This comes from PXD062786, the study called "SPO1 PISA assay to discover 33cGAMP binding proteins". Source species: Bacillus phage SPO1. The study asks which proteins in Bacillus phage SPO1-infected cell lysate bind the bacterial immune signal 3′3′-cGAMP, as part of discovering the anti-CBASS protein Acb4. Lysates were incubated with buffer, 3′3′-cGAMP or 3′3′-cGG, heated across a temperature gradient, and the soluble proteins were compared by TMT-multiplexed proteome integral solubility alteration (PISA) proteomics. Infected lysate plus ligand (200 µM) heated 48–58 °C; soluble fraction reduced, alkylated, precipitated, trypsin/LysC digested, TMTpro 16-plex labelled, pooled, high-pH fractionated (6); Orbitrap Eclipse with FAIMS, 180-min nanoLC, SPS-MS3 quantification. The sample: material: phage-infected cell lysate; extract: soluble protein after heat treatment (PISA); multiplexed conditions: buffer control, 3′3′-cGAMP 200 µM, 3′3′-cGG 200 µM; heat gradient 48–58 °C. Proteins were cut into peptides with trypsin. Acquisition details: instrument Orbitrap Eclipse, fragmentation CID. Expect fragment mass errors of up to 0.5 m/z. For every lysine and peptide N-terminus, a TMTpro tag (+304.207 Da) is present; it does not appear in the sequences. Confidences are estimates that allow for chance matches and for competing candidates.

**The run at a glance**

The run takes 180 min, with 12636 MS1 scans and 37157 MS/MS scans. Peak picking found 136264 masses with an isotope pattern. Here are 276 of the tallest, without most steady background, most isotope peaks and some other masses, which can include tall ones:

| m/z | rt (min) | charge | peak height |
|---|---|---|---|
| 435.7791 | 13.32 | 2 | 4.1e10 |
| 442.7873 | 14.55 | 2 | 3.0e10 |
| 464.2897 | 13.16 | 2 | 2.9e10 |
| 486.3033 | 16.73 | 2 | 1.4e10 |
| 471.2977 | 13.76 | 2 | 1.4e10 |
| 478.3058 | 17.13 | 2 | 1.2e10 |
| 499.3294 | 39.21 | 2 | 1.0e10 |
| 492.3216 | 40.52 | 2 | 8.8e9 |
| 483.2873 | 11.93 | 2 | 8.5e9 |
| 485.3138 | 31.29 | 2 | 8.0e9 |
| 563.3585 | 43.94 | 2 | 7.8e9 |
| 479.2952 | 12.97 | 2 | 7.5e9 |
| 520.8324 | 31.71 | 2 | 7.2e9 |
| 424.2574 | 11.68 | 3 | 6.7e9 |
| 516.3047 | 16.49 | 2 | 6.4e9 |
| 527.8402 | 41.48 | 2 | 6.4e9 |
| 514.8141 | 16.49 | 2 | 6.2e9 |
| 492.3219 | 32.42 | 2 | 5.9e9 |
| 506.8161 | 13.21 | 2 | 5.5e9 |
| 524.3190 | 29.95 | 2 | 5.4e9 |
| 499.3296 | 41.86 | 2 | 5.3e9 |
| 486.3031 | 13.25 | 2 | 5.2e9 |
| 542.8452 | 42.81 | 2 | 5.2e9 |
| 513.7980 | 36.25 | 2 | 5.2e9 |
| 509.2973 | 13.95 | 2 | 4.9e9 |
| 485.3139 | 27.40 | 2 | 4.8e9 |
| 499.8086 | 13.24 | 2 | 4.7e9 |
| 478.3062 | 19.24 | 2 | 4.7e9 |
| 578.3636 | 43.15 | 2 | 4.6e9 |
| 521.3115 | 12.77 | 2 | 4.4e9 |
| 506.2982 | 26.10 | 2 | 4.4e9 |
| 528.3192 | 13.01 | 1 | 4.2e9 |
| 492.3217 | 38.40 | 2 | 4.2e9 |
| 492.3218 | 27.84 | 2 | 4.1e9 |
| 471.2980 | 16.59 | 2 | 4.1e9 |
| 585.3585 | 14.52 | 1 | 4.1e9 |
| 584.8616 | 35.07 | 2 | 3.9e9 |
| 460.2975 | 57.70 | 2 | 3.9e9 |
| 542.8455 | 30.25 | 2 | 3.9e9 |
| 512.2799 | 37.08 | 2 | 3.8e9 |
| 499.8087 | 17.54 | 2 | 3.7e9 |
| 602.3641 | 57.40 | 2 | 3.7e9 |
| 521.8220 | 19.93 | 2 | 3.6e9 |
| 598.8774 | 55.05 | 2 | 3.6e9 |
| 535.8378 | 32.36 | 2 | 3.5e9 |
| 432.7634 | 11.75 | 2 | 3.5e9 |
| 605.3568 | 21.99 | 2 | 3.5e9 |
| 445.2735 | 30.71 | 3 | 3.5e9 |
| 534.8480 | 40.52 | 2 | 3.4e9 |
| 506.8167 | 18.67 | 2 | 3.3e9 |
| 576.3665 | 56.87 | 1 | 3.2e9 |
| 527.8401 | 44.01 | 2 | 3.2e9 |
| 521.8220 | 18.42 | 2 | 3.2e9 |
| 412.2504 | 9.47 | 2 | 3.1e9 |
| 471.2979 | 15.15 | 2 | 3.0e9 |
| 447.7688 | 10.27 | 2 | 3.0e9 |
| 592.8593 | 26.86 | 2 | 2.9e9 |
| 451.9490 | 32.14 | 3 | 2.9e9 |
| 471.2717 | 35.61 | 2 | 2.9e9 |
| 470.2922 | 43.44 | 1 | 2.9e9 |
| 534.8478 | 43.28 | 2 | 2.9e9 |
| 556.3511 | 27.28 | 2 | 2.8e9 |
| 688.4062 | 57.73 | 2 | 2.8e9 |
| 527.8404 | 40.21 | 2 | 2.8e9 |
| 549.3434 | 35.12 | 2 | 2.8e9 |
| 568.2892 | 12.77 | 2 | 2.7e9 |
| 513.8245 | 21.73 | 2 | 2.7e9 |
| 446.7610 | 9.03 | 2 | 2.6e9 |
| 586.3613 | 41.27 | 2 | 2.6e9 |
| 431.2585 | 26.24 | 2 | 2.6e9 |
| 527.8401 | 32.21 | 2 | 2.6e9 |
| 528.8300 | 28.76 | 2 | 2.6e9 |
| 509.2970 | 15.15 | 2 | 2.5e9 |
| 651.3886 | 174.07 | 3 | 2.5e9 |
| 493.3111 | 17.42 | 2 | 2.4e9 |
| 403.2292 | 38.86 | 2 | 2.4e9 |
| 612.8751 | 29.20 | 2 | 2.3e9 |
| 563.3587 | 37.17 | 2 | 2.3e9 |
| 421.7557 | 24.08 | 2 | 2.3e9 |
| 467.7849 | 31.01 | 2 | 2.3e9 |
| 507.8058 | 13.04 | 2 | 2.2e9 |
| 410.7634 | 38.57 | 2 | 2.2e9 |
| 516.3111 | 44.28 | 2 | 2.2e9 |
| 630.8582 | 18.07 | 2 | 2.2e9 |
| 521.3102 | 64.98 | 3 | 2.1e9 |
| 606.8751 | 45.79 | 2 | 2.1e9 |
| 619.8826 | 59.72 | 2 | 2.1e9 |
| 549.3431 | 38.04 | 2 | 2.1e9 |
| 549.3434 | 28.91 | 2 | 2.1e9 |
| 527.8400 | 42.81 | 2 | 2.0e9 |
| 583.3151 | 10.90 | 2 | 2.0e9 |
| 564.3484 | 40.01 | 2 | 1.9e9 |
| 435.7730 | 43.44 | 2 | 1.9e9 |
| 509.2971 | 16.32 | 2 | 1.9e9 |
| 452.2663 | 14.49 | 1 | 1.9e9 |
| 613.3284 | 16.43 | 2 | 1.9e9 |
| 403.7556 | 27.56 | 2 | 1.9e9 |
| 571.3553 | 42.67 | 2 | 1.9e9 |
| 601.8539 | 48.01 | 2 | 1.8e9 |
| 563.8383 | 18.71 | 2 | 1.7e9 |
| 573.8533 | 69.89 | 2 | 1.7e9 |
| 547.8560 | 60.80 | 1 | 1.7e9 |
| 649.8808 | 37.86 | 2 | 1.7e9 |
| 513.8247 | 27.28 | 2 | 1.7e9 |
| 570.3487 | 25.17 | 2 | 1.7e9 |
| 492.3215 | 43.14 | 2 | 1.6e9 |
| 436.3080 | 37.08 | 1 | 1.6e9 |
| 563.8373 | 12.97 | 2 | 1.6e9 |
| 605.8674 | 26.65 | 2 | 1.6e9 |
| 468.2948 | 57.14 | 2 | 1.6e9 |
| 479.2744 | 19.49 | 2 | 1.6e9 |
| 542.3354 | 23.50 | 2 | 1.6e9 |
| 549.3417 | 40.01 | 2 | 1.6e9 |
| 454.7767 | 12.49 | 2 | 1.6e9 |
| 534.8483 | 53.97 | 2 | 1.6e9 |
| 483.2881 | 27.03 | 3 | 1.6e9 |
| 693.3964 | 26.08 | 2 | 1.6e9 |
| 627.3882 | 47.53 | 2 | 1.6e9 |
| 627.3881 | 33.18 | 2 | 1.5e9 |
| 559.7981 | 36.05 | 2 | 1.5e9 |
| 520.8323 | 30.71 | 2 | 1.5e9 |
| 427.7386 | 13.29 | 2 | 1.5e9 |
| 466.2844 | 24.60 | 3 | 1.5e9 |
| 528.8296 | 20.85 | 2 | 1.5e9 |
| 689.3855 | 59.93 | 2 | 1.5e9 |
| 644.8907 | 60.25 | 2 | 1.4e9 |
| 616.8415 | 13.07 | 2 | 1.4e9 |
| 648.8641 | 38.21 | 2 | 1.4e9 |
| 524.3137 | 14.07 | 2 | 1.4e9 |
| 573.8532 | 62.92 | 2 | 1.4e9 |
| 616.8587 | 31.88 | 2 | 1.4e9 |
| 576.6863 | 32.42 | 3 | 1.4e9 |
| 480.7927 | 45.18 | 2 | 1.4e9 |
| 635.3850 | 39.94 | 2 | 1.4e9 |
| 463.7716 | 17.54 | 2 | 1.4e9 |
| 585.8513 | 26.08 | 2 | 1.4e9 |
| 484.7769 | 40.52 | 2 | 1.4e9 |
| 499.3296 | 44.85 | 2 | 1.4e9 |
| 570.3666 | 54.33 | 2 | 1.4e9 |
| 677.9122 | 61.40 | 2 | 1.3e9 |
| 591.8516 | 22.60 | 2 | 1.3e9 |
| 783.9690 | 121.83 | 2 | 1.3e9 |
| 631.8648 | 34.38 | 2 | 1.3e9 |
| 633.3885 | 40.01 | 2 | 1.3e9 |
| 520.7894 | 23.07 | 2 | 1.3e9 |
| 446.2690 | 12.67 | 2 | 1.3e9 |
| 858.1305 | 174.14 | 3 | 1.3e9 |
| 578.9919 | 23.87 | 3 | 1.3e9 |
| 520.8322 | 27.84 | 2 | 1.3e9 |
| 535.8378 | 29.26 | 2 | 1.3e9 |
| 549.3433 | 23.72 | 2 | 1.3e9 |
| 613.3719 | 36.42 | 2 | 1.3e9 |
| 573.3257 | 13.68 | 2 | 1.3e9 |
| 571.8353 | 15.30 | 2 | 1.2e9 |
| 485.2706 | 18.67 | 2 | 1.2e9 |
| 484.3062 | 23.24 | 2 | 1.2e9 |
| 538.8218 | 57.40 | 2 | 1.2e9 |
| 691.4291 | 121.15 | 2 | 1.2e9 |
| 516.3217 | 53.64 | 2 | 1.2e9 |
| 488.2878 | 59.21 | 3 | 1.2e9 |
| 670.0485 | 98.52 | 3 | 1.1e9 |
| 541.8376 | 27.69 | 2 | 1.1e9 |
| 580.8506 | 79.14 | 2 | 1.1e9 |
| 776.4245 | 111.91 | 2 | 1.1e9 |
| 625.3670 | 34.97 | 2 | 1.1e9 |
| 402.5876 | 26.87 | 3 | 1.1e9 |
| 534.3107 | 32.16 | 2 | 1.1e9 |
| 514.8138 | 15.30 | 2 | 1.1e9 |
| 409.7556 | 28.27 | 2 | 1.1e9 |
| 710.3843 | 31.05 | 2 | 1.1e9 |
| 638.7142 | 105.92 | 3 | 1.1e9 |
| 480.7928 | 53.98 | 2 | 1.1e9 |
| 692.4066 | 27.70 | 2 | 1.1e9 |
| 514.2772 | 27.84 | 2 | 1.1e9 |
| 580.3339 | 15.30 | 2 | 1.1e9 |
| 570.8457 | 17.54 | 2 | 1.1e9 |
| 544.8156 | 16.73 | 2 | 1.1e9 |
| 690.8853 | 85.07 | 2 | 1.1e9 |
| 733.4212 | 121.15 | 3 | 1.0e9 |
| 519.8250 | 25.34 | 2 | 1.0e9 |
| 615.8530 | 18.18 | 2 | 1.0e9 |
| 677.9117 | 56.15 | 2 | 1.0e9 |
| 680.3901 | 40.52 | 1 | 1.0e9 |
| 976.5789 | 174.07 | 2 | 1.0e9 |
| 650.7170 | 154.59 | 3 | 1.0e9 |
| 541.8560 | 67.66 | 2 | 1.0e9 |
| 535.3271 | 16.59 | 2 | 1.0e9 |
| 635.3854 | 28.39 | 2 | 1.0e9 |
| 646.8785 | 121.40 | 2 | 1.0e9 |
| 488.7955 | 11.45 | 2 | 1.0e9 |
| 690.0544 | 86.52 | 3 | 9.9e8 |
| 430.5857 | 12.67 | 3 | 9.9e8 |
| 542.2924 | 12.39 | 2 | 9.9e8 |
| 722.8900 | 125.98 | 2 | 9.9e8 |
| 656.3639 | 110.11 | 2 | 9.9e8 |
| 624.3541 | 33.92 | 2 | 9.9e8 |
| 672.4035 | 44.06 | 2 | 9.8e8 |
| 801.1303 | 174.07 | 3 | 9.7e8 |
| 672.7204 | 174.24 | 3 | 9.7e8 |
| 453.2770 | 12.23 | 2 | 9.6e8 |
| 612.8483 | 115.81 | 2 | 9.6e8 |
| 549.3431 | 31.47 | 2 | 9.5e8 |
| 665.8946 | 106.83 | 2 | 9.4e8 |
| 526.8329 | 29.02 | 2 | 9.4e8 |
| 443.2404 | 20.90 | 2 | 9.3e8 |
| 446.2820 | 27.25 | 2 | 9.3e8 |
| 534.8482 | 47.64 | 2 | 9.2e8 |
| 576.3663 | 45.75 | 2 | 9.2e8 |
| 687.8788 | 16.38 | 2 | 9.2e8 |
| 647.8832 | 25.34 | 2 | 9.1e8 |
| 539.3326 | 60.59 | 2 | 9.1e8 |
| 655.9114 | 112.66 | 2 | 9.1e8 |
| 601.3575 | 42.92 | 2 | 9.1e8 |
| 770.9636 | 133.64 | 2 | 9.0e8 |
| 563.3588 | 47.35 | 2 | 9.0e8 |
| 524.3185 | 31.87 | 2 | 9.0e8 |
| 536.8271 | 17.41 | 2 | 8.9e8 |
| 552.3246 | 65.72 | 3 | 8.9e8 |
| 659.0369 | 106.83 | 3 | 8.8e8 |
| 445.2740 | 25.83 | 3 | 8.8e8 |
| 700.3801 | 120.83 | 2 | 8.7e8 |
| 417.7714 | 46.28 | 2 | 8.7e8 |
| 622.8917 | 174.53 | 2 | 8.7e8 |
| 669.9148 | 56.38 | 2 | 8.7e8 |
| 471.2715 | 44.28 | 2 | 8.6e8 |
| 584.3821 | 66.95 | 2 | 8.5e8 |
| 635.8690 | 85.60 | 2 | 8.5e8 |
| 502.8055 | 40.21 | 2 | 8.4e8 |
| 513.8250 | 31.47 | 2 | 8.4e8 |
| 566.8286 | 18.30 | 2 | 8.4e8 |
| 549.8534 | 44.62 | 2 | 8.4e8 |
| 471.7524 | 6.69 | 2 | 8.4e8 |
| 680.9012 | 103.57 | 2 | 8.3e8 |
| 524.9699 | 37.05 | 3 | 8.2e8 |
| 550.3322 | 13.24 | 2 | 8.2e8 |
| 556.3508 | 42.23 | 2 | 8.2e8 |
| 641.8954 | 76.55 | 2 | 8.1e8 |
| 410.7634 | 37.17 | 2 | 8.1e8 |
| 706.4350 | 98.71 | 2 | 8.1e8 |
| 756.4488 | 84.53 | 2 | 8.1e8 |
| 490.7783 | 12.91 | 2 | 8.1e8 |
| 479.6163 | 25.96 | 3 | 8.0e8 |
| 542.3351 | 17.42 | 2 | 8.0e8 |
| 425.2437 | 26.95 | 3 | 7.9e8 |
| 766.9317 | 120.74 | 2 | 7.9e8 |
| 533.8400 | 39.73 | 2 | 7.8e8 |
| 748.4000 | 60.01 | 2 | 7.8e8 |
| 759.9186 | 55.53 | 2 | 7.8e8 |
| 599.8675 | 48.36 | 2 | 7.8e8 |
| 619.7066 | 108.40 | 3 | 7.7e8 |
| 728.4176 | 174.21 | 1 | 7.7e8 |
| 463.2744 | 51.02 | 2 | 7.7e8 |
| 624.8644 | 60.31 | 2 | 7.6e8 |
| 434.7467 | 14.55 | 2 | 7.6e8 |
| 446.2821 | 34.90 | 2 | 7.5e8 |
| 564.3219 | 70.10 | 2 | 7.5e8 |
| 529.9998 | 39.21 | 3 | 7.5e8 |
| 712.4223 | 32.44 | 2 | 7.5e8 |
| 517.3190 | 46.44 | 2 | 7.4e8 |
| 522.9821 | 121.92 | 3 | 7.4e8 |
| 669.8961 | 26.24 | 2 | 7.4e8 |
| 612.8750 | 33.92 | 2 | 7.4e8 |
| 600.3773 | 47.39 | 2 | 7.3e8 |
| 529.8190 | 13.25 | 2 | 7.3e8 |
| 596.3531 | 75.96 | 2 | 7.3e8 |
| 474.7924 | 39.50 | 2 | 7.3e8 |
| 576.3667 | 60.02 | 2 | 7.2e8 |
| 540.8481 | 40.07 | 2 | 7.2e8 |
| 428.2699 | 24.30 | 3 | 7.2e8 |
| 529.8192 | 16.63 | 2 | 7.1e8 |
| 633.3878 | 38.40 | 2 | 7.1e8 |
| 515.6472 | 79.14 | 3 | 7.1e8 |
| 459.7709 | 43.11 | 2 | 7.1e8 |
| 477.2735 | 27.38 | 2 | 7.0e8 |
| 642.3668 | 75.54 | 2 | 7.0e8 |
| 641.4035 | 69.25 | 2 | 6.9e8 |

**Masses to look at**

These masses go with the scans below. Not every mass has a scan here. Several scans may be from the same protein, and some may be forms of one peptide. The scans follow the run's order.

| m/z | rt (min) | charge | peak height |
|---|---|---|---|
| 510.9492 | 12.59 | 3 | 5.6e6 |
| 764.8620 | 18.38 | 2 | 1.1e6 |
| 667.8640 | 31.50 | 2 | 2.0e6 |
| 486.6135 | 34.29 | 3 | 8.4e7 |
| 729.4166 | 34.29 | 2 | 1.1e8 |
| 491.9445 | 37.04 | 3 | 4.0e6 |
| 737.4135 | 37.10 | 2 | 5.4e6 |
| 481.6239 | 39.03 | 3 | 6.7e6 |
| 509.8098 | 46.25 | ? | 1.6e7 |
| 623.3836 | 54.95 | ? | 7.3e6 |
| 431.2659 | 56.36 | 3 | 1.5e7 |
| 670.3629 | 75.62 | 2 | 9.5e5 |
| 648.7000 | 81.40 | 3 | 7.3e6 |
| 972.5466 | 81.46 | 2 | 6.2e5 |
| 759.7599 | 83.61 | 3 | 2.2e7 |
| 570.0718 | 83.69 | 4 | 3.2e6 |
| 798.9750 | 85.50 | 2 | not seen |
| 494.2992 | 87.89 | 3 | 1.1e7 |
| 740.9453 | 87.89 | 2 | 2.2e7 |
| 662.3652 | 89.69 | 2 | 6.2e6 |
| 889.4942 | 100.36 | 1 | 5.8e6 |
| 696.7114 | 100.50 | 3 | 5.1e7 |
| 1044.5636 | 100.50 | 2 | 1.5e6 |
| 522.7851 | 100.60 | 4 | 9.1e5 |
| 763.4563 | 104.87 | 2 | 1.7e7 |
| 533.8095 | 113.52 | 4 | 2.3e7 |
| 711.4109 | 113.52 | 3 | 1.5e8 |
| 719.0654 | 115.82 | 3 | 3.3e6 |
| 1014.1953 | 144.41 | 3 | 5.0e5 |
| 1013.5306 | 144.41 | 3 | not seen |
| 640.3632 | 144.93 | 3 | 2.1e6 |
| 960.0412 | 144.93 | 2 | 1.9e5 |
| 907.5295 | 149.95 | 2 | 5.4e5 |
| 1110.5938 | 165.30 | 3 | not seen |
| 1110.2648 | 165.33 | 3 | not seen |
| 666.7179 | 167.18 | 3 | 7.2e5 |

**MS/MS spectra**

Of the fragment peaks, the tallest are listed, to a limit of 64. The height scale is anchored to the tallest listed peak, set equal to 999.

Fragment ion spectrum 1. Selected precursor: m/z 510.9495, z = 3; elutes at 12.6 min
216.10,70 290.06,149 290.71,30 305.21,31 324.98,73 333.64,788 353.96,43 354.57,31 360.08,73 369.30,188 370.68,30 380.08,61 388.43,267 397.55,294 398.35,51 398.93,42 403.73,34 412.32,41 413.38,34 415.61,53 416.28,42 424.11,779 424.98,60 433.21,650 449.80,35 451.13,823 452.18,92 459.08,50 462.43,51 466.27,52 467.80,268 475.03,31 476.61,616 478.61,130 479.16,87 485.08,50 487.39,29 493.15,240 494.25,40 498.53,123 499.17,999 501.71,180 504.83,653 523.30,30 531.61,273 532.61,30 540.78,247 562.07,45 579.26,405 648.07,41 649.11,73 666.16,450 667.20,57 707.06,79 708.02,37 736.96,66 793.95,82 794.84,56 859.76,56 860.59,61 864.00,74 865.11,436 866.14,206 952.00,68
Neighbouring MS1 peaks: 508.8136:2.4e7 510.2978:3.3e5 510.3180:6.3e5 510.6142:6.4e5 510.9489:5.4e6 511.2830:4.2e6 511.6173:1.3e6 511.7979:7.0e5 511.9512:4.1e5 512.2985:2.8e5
Putative peptide: SSNNSASQK (99%)
Assigned peaks:
451.13: y1
579.26: y2
290.06: y2^2
666.16: y3
333.64: y3^2
369.30: y4^2
479.16: b2
707.06: b4
397.55: b5^2
865.11: b6
433.21: b6^2
476.61: b7^2
540.78: b8^2
388.43: b5-H2O^2
424.11: b6-H2O^2
467.80: b7-H2O^2
531.61: b8-H2O^2
504.83: p-H2O^3
452.18: y1 isotope
667.20: y3 isotope
708.02: b4 isotope
866.14: b6 isotope

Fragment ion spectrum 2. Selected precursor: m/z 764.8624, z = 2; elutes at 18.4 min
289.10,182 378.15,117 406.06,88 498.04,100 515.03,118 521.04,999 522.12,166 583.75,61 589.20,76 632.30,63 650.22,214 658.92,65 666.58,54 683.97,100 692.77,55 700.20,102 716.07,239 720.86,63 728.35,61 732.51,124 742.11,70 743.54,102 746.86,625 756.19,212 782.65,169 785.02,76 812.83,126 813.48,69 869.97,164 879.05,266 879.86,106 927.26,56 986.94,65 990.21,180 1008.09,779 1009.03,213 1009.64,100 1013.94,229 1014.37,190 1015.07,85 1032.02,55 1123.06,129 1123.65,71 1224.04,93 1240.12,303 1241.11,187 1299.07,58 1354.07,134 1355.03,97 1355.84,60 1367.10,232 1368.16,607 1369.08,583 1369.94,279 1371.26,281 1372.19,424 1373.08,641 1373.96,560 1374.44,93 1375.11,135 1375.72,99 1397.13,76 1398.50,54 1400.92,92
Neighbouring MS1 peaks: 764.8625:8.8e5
Putative peptide: TDEYGGSPENR (99%)
Assigned peaks:
289.10: y2
515.03: y4
658.92: y6
716.07: y7
879.05: y8
1008.09: y9
1123.06: y10
406.06: b1
521.04: b2
650.22: b3
869.97: b5
927.26: b6
1014.37: b7
1240.12: b9
498.04: y4-NH3
990.21: y9-H2O
632.30: b3-H2O
378.15: a1
785.02: a4
522.12: b2 isotope
879.86: y8 isotope
1009.03: y9 isotope
1241.11: b9 isotope

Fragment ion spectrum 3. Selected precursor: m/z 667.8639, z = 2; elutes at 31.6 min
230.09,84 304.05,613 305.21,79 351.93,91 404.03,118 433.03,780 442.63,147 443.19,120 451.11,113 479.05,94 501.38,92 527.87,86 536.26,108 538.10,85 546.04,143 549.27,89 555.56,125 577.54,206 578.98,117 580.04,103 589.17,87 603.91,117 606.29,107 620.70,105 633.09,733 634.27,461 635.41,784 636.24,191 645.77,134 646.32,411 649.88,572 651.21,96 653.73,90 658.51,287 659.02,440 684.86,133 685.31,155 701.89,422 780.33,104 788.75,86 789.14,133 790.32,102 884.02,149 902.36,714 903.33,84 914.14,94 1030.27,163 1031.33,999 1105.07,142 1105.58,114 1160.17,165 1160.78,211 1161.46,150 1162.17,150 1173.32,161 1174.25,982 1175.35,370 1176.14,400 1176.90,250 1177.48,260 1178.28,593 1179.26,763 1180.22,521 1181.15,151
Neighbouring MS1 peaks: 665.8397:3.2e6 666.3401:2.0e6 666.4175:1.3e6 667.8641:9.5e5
Putative peptide: QLSPTAEER (95%)
Assigned peaks:
304.05: y2
701.89: y6
789.14: y7
546.04: b2
633.09: b3
1031.33: b7
433.03: y3 or b1
902.36: y8 or b6
659.02: p-H2O^2

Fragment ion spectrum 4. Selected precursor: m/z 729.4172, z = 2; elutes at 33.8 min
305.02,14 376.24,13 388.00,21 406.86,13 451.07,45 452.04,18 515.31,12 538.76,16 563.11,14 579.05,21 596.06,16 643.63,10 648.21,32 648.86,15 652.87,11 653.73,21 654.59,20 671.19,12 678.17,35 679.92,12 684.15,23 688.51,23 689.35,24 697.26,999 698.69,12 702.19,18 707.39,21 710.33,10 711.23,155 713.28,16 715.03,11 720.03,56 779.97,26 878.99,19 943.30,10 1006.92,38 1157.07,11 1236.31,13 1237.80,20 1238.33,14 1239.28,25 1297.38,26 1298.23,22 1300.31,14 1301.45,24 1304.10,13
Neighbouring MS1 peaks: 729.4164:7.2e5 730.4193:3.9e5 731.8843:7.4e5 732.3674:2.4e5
Putative peptide: M[+15.9949]EAQVQK (90%)
Assigned peaks:
451.07: y1
579.05: y2
678.17: y3
779.97: b4
720.03: p-H2O^2

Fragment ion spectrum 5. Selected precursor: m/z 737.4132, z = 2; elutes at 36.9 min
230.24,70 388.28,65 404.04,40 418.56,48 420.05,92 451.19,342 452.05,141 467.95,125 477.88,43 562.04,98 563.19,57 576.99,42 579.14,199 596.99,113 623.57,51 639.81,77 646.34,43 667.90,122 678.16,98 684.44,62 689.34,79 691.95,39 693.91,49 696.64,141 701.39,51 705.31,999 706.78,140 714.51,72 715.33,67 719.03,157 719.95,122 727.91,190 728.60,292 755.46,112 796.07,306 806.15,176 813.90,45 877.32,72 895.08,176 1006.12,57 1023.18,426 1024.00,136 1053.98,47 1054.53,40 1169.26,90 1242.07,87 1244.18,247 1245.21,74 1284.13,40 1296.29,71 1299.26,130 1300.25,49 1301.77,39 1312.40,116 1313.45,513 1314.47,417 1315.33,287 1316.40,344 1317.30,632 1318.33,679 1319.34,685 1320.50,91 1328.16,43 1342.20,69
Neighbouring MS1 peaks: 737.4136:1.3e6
Compared with scan 4, the neutral mass is about 15.99 Da heavier. The peaks in common include that scan's y1, y2 and y3. Moved by the same mass: scan 4's b4 to 796.07.
Putative peptide: M[+31.9898]EAQVQK (90%)
Assigned peaks:
451.19: y1
579.14: y2
678.16: y3
806.15: y4
467.95: b1
596.99: b2
667.90: b3
796.07: b4
895.08: b5
1023.18: b6
562.04: y2-NH3
452.05: y1 isotope
1024.00: b6 isotope

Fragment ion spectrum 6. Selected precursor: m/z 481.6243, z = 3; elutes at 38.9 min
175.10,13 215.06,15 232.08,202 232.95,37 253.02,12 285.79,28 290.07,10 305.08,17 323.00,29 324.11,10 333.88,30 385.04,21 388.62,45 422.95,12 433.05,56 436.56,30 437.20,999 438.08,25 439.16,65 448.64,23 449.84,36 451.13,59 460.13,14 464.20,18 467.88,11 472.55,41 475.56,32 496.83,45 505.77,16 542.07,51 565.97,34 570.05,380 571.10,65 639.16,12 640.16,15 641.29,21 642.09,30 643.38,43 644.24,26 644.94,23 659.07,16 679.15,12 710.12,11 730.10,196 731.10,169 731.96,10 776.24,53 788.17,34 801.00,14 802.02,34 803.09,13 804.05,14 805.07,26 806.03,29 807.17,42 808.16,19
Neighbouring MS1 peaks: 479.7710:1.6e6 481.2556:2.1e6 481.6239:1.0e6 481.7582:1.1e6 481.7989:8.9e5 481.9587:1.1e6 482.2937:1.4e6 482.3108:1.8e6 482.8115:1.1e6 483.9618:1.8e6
Putative peptide: QHPPLDK (99%)
Assigned peaks:
451.13: y1
776.24: y4
388.62: y4^2
437.20: y5^2
433.05: b1
570.05: b2
439.16: b5^2
542.07: a2
571.10: b2 isotope

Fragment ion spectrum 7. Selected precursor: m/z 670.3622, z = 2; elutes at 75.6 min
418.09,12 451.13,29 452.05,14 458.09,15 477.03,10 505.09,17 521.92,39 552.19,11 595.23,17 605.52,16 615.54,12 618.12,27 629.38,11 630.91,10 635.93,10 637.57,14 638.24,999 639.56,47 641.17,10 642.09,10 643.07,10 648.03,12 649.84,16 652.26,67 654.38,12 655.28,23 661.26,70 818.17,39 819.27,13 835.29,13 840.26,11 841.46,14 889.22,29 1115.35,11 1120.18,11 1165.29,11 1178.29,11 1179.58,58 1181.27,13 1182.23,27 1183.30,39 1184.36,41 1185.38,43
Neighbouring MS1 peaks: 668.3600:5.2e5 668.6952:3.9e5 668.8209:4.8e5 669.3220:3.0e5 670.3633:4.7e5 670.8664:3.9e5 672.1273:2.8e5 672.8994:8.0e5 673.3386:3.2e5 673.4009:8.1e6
Putative peptide: SLIAEAM[+15.9949]ER (40%) or something unlisted (60%)
Assigned peaks:
451.13: y3
521.92: y4
618.12: b3
889.22: b6

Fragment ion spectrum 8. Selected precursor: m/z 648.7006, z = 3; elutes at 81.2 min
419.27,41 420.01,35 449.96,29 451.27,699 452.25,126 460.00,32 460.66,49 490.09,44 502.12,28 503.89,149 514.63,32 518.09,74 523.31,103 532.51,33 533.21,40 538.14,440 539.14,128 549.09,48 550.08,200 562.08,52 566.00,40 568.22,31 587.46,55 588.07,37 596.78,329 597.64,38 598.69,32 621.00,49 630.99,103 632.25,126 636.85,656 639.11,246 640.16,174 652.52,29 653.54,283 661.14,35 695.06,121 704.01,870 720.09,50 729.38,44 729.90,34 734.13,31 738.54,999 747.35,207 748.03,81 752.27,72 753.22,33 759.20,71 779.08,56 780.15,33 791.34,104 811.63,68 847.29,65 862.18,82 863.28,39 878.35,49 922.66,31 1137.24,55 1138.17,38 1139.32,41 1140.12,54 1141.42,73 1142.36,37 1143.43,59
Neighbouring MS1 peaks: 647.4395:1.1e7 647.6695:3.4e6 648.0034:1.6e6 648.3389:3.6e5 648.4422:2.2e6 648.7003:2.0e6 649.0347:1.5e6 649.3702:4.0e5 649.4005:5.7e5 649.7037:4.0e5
Putative peptide: SSQLAAGSGELTSK (99%)
Assigned peaks:
451.27: y1
538.14: y2
639.11: y3
752.27: y4
720.09: b4
791.34: b5
862.18: b6
503.89: b8^2
596.78: b10^2
653.54: b11^2
704.01: b12^2
747.35: b13^2
523.31: b9-H2O^2
738.54: b13-H2O^2
452.25: y1 isotope
539.14: y2 isotope
753.22: y4 isotope

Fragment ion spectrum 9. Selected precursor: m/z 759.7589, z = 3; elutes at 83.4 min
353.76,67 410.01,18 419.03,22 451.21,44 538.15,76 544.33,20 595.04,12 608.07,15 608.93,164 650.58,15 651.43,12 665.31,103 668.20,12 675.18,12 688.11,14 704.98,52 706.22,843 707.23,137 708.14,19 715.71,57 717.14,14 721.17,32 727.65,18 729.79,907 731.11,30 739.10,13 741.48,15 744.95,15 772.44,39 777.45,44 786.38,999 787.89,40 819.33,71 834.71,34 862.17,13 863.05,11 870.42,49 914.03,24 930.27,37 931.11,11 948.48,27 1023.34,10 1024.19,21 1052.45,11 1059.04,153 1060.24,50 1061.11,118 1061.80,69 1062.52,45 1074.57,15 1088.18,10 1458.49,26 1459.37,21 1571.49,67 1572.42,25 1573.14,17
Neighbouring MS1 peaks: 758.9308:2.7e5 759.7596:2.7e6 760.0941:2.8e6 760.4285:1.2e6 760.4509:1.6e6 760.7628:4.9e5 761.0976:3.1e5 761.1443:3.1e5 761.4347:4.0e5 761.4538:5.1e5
Putative peptide: RNPQTGEEIEIPASK (99%)
Assigned peaks:
538.15: y2
706.22: y4
353.76: y4^2
819.33: y5
948.48: y6
544.33: b7^2
608.93: b8^2
665.31: b9^2
1458.49: b10
729.79: b10^2
1571.49: b11
786.38: b11^2
834.71: b12^2
870.42: b13^2
914.03: b14^2
777.45: b11-H2O^2
707.23: y4 isotope
1459.37: b10 isotope
1572.42: b11 isotope

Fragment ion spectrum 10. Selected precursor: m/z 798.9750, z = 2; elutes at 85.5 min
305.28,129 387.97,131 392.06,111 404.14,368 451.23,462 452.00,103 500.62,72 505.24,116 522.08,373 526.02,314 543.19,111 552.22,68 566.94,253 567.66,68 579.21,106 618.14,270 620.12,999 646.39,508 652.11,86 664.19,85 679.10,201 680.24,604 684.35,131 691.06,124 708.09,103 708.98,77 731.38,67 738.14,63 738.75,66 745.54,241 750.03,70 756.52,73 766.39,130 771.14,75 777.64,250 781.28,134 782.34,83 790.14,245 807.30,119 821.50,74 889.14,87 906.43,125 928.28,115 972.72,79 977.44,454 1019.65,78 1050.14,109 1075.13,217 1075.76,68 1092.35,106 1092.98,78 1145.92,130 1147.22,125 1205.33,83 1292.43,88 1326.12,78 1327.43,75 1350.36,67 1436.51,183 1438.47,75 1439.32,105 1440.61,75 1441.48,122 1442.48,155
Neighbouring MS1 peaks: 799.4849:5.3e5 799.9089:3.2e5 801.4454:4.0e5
Putative peptide: SIN[+0.9840]AVVEGAK (99%)
Assigned peaks:
451.23: y1
522.08: y2
579.21: y3
708.09: y4
807.30: y5
404.14: y5^2
906.43: y6
977.44: y7
1092.35: y8
1205.33: y9
392.06: b1
505.24: b2
620.12: b3
691.06: b4

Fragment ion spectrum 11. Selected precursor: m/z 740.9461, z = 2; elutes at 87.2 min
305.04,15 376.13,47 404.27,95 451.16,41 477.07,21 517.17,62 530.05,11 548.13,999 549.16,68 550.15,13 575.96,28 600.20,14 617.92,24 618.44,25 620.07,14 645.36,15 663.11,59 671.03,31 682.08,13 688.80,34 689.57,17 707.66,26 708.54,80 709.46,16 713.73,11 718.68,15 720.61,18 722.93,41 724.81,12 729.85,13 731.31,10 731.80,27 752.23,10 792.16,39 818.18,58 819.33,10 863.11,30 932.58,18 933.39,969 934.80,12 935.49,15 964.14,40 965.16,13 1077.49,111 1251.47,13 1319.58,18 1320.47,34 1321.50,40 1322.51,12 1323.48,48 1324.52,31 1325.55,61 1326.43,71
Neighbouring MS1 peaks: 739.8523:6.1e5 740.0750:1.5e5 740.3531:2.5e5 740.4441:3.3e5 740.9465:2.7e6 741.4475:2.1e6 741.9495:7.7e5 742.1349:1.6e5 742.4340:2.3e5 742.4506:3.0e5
Putative peptide: VLTAEDPK (99%)
Assigned peaks:
451.16: y1
548.13: y2
663.11: y3
792.16: y4
863.11: y5
964.14: y6
1077.49: y7
404.27: b1
517.17: b2
618.44: b3
818.18: b5
933.39: b6
671.03: b4-H2O
376.13: a1
731.80: p-H2O^2
549.16: y2 isotope
819.33: b5 isotope
965.16: y6 isotope

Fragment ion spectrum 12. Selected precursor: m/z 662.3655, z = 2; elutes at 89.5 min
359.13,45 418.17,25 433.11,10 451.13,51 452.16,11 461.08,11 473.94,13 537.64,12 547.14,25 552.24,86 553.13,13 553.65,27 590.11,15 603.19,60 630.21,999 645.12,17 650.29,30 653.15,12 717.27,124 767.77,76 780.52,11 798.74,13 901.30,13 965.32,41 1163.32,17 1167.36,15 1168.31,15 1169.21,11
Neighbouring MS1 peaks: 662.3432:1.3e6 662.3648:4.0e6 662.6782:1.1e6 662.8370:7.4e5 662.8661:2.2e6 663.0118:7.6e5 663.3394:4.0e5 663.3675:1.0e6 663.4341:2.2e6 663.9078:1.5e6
Putative peptide: GVM[+15.9949]IEDIAR (90%)
Assigned peaks:
359.13: y3
603.19: y5
965.32: b6

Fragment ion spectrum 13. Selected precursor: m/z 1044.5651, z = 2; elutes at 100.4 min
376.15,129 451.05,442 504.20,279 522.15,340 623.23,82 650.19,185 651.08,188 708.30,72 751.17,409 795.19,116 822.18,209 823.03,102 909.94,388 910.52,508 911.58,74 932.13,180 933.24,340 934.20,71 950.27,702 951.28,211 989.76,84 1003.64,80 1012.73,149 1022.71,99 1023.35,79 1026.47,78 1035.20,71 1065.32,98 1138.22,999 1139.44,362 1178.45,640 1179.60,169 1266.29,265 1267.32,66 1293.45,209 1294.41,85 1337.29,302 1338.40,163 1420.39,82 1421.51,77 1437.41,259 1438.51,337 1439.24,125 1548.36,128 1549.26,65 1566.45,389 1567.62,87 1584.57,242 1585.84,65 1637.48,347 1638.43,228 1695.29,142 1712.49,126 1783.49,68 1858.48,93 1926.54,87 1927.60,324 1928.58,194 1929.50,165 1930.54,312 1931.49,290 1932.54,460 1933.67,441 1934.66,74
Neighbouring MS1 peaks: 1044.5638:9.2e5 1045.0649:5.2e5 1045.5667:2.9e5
Putative peptide: AQFGSDLDQATQAK (99%)
Assigned peaks:
451.05: y1
522.15: y2
650.19: y3
751.17: y4
822.18: y5
950.27: y6
1065.32: y7
1178.45: y8
1293.45: y9
1437.41: y11
1584.57: y12
1712.49: y13
376.15: b1
651.08: b3
708.30: b4
795.19: b5
1023.35: b7
1138.22: b8
1266.29: b9
1337.29: b10
1438.51: b11
1566.45: b12
1637.48: b13
932.13: y6-H2O
933.24: y6-NH3
1548.36: b12-H2O
623.23: a3
504.20: b2 or y2-H2O
1420.39: b11-H2O or y11-NH3
1035.20: p-H2O^2
823.03: y5 isotope
934.20: y6-NH3 isotope
951.28: y6 isotope
1179.60: y8 isotope
1267.32: b9 isotope
1294.41: y9 isotope
1338.40: b10 isotope
1549.26: b12-H2O isotope
1567.62: b12 isotope
1638.43: b13 isotope

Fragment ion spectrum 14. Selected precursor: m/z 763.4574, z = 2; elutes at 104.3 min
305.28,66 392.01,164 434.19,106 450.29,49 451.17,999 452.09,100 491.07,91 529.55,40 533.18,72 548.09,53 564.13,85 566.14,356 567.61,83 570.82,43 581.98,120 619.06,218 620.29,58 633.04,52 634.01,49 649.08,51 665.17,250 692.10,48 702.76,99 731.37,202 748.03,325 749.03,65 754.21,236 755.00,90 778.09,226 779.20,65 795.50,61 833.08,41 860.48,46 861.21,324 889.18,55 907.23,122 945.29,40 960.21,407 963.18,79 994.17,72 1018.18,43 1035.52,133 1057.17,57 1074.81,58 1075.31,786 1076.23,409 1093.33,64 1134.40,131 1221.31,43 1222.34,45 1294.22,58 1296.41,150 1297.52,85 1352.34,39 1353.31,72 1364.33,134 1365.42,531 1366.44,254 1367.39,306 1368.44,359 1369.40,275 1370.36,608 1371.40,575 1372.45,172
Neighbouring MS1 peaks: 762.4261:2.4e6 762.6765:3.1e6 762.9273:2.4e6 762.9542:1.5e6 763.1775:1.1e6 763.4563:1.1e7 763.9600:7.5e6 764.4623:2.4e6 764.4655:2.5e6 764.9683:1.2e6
Putative peptide: SVQELVDK (99%)
Assigned peaks:
451.17: y1
566.14: y2
665.17: y3
778.09: y4
907.23: y5
1035.52: y6
1134.40: y7
567.61: y7^2
392.01: b1
491.07: b2
619.06: b3
748.03: b4
861.21: b5
960.21: b6
1075.31: b7
548.09: y2-H2O
889.18: y5-H2O
1018.18: y6-NH3
754.21: p-H2O^2
452.09: y1 isotope
749.03: b4 isotope
779.20: y4 isotope
1076.23: b7 isotope

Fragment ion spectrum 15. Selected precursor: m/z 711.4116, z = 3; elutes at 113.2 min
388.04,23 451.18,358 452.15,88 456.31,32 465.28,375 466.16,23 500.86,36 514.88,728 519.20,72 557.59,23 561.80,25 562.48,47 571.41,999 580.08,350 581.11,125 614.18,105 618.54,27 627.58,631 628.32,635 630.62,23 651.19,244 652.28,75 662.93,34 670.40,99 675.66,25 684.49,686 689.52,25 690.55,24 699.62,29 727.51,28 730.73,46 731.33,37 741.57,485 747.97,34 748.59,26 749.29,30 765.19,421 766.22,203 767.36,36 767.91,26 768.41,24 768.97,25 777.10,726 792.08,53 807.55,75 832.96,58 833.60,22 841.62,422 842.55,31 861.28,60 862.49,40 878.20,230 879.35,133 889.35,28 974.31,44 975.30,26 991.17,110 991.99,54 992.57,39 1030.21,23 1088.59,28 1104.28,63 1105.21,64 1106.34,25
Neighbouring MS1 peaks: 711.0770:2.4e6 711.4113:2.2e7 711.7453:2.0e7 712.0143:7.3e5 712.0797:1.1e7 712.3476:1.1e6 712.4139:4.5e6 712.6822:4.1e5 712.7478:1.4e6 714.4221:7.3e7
Putative peptide: VDTGDHVIIINAEK (99%)
Assigned peaks:
451.18: y1
580.08: y2
651.19: y3
765.19: y4
878.20: y5
991.17: y6
519.20: b2
792.08: b5
465.28: b6^2
514.88: b7^2
571.41: b8^2
628.32: b9^2
684.49: b10^2
741.57: b11^2
777.10: b12^2
841.62: b13^2
452.15: y1 isotope
581.11: y2 isotope
652.28: y3 isotope
766.22: y4 isotope
879.35: y5 isotope
991.99: y6 isotope

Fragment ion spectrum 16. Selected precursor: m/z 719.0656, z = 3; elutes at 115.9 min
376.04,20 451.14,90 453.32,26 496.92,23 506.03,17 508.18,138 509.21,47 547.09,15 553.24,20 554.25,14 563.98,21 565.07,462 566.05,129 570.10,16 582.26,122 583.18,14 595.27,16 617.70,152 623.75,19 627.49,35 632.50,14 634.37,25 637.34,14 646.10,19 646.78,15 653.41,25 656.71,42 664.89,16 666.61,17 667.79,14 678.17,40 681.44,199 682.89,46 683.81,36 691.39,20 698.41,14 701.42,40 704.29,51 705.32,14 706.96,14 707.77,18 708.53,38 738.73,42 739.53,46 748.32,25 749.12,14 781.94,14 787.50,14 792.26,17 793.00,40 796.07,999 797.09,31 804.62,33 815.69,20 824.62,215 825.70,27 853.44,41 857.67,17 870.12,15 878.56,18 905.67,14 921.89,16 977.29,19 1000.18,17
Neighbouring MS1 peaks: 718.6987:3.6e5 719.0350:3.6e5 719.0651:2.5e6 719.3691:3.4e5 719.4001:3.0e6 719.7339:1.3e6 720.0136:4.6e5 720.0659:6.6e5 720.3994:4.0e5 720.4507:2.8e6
Putative peptide: ATTSQIADAAENIGGK (99%)
Assigned peaks:
451.14: y1
508.18: y2
565.07: y3
678.17: y4
582.26: b9^2
617.70: b10^2
796.07: b13^2
824.62: b14^2
509.21: y2 isotope
566.05: y3 isotope

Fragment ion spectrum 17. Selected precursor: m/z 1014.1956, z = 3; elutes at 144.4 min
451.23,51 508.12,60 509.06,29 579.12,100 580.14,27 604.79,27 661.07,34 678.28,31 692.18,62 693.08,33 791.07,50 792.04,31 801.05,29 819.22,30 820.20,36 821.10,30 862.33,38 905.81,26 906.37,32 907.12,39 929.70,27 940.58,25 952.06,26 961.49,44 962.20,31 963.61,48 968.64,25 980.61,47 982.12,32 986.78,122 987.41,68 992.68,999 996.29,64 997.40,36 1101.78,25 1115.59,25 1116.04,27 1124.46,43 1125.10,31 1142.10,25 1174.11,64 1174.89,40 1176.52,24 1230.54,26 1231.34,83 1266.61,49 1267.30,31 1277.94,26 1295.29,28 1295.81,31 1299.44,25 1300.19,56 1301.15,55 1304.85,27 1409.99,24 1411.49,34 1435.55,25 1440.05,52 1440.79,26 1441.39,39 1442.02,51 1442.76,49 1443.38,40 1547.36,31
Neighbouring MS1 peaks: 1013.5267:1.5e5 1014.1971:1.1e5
Putative peptide: QLGSEPAEAIM[+15.9949]VGDNYHDVLAGK via the M+2 peak (98%)
Assigned peaks:
451.23: y1
508.12: y2
579.12: y3
692.18: y4
906.37: y6
1435.55: y10
819.22: b5
987.41: b7
1124.46: b18^2
1174.11: b19^2
1230.54: b20^2
580.14: y3 isotope
693.08: y4 isotope

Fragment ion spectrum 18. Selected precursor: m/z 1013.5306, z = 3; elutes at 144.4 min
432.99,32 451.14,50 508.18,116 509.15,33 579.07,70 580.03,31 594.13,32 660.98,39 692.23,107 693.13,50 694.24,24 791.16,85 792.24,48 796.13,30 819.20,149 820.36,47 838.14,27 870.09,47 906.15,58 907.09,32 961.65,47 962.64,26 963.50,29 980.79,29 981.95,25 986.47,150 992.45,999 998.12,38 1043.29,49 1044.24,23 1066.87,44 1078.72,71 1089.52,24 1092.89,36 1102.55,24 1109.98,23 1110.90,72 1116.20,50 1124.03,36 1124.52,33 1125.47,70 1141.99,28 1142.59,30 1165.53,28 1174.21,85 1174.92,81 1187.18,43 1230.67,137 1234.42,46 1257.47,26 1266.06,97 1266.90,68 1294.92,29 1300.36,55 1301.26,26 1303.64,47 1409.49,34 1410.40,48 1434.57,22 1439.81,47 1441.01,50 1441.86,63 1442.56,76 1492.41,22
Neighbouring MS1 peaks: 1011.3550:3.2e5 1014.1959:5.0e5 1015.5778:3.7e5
Putative peptide: QLGSEPAEAIM[+15.9949]VGDNYHDVLAGK (99%)
Assigned peaks:
451.14: y1
508.18: y2
579.07: y3
692.23: y4
791.16: y5
906.15: y6
1043.29: y7
1492.41: y11
796.13: y12^2
1174.92: y19^2
819.20: b5
1116.20: b8
1300.36: b10
1066.87: b17^2
1174.21: b19^2
1230.67: b20^2
1266.06: b21^2
509.15: y2 isotope
580.03: y3 isotope
693.13: y4 isotope
792.24: y5 isotope
820.36: b5 isotope
907.09: y6 isotope
1044.24: y7 isotope
1301.26: b10 isotope

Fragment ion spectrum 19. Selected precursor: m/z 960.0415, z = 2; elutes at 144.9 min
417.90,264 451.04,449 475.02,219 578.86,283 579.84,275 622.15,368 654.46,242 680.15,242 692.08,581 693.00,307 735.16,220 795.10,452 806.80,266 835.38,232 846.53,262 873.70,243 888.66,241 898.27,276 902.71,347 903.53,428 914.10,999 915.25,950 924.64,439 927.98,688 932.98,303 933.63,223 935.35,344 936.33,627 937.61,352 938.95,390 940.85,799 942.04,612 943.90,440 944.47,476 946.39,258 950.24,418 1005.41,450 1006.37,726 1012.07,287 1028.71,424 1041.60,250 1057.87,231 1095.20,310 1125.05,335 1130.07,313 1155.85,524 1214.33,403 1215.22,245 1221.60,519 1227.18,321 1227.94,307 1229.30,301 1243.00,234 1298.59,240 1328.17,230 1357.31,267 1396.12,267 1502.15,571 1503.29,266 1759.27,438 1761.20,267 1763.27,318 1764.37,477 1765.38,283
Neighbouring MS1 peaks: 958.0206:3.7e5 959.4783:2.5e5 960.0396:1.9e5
Putative peptide: LGFYEPTDIQK (90%)
Assigned peaks:
451.04: y1
692.08: y3
1005.41: y6
417.90: b1
475.02: b2
622.15: b3
914.10: b5
693.00: y3 isotope

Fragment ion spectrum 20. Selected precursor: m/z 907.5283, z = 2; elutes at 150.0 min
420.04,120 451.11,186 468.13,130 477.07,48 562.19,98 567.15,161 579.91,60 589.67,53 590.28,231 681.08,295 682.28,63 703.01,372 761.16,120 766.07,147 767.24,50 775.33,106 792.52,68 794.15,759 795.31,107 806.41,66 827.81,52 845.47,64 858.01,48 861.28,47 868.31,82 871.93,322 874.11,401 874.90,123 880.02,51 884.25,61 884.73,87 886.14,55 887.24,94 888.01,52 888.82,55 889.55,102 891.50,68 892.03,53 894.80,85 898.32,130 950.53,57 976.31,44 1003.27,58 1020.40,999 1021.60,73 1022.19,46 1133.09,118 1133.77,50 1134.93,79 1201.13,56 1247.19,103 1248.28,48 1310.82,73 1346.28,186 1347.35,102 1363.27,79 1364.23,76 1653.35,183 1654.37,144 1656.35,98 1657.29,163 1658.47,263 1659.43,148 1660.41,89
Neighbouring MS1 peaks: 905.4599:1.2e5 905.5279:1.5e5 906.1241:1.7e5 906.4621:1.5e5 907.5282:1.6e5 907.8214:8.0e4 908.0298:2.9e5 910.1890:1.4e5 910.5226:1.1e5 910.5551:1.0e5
Putative peptide: YVNLPELTEK (99%)
Assigned peaks:
451.11: y1
1020.40: y6
468.13: b1
567.15: b2
891.50: b5
562.19: y2-H2O
681.08: y3 or b3
794.15: y4 or b4
898.32: p-H2O^2
1021.60: y6 isotope

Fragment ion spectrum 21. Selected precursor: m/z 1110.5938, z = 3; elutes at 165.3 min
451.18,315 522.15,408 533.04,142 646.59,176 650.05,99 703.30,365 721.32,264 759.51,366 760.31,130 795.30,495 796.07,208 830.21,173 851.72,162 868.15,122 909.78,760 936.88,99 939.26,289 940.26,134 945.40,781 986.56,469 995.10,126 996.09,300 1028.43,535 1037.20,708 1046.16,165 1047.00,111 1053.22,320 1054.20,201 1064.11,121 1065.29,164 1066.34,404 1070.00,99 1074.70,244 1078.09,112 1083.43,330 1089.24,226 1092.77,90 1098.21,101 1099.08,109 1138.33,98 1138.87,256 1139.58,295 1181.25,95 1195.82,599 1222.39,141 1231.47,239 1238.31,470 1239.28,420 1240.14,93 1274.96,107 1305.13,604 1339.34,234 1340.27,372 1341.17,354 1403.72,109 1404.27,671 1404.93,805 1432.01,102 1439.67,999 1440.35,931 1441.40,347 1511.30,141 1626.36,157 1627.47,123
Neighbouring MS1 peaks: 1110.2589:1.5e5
Putative peptide: EVPEAPHEVLLALDATTGQNAM[+15.9949]AQAK via the M+1 peak (98%)
Assigned peaks:
451.18: y1
522.15: y2
650.05: y3
721.32: y4
868.15: y5
939.26: y6
1053.22: y7
1181.25: y8
1238.31: y9
1339.34: y10
1440.35: y11
1511.30: y12
533.04: b2
830.21: b5
646.59: b9^2
795.30: b12^2
851.72: b13^2
909.78: b14^2
945.40: b15^2
1046.16: b17^2
1074.70: b18^2
1138.87: b19^2
1195.82: b20^2
1231.47: b21^2
1305.13: b22^2
1340.27: b23^2
1404.27: b24^2
1439.67: b25^2
1065.29: b18-H2O^2
703.30: b10^2 or y4-H2O
940.26: y6 isotope
1054.20: y7 isotope
1239.28: y9 isotope
1441.40: y11 isotope

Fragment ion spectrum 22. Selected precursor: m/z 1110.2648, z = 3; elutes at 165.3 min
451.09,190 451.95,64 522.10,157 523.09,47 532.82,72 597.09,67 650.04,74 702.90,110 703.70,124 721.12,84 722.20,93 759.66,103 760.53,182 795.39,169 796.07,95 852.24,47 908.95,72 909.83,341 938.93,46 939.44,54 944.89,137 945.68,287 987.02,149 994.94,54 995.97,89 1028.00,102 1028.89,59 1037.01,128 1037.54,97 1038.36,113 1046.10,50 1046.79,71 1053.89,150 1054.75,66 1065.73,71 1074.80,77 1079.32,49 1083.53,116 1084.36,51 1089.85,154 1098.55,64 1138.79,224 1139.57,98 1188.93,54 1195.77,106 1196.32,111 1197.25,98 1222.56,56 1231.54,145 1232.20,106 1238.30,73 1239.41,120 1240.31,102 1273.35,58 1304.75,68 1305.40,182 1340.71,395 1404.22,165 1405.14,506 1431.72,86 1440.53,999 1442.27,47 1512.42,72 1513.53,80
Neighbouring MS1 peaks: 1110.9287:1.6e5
Putative peptide: EVPEAPHEVLLALDATTGQNAM[+15.9949]AQAK (99%)
Assigned peaks:
451.09: y1
522.10: y2
650.04: y3
939.44: y6
1238.30: y9
1440.53: y11
532.82: b7^2
597.09: b8^2
703.70: b10^2
759.66: b11^2
909.83: b14^2
944.89: b15^2
995.97: b16^2
1046.10: b17^2
1138.79: b19^2
1195.77: b20^2
1231.54: b21^2
1304.75: b22^2
1404.22: b24^2
1037.01: b17-H2O^2
721.12: y4 or y11^2
795.39: b12^2 or y20-H2O^3
451.95: y1 isotope
523.09: y2 isotope

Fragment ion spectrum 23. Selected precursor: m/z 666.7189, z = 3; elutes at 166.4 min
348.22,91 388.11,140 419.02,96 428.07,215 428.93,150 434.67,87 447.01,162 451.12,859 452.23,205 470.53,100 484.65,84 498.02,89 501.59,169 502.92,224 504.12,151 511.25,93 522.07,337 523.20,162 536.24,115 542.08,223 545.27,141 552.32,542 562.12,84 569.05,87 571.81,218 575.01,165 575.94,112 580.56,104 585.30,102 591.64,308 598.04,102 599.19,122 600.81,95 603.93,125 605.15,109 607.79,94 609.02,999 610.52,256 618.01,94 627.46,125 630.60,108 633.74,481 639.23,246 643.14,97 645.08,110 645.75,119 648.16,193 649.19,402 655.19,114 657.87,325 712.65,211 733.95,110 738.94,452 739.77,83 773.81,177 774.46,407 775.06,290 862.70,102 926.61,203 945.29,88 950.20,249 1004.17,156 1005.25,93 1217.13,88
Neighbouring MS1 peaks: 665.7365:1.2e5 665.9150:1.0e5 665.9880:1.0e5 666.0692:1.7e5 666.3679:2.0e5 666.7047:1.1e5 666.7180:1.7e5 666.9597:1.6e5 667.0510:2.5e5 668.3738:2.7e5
Putative peptide: AAEIEADVILM[+15.9949]AK (90%)
Assigned peaks:
451.12: y1
522.07: y2
498.02: y6^2
502.92: b7^2
552.32: b8^2
609.02: b9^2
738.94: b11^2
774.46: b12^2
348.22: a1
452.23: y1 isotope

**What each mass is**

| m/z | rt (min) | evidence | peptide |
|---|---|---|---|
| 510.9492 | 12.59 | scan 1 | SSNNSASQK |
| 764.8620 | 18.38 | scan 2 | TDEYGGSPENR |
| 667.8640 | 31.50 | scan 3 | QLSPTAEER |
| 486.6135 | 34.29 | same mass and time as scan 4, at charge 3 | M[+15.9949]EAQVQK |
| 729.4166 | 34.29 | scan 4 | M[+15.9949]EAQVQK |
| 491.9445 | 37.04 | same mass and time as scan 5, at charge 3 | M[+31.9898]EAQVQK |
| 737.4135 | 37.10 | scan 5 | M[+31.9898]EAQVQK |
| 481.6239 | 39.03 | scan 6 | QHPPLDK |
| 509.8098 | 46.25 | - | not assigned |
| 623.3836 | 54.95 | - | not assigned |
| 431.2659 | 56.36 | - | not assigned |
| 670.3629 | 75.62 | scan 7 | SLIAEAM[+15.9949]ER (only a guess) |
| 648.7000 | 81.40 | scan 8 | SSQLAAGSGELTSK |
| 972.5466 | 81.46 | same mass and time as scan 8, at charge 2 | SSQLAAGSGELTSK |
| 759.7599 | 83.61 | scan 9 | RNPQTGEEIEIPASK |
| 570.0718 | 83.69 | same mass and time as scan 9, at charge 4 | RNPQTGEEIEIPASK |
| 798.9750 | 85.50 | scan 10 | SIN[+0.9840]AVVEGAK |
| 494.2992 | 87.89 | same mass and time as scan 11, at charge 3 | VLTAEDPK |
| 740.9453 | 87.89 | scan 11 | VLTAEDPK |
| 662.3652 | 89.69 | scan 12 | GVM[+15.9949]IEDIAR |
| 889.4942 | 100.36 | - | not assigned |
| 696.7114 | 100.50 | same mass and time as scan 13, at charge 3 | AQFGSDLDQATQAK |
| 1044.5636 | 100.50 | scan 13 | AQFGSDLDQATQAK |
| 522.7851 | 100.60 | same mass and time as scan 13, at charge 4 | AQFGSDLDQATQAK |
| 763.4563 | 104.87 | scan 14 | SVQELVDK |
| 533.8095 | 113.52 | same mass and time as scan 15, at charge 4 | VDTGDHVIIINAEK |
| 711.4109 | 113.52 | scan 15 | VDTGDHVIIINAEK |
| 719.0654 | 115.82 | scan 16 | ATTSQIADAAENIGGK |
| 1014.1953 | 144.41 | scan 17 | QLGSEPAEAIM[+15.9949]VGDNYHDVLAGK via the M+2 peak |
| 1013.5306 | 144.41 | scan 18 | QLGSEPAEAIM[+15.9949]VGDNYHDVLAGK |
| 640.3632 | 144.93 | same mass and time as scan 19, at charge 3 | LGFYEPTDIQK |
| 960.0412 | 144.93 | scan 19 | LGFYEPTDIQK |
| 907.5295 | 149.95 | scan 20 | YVNLPELTEK |
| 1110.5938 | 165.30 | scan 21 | EVPEAPHEVLLALDATTGQNAM[+15.9949]AQAK via the M+1 peak |
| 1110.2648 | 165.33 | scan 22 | EVPEAPHEVLLALDATTGQNAM[+15.9949]AQAK |
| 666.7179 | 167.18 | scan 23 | AAEIEADVILM[+15.9949]AK |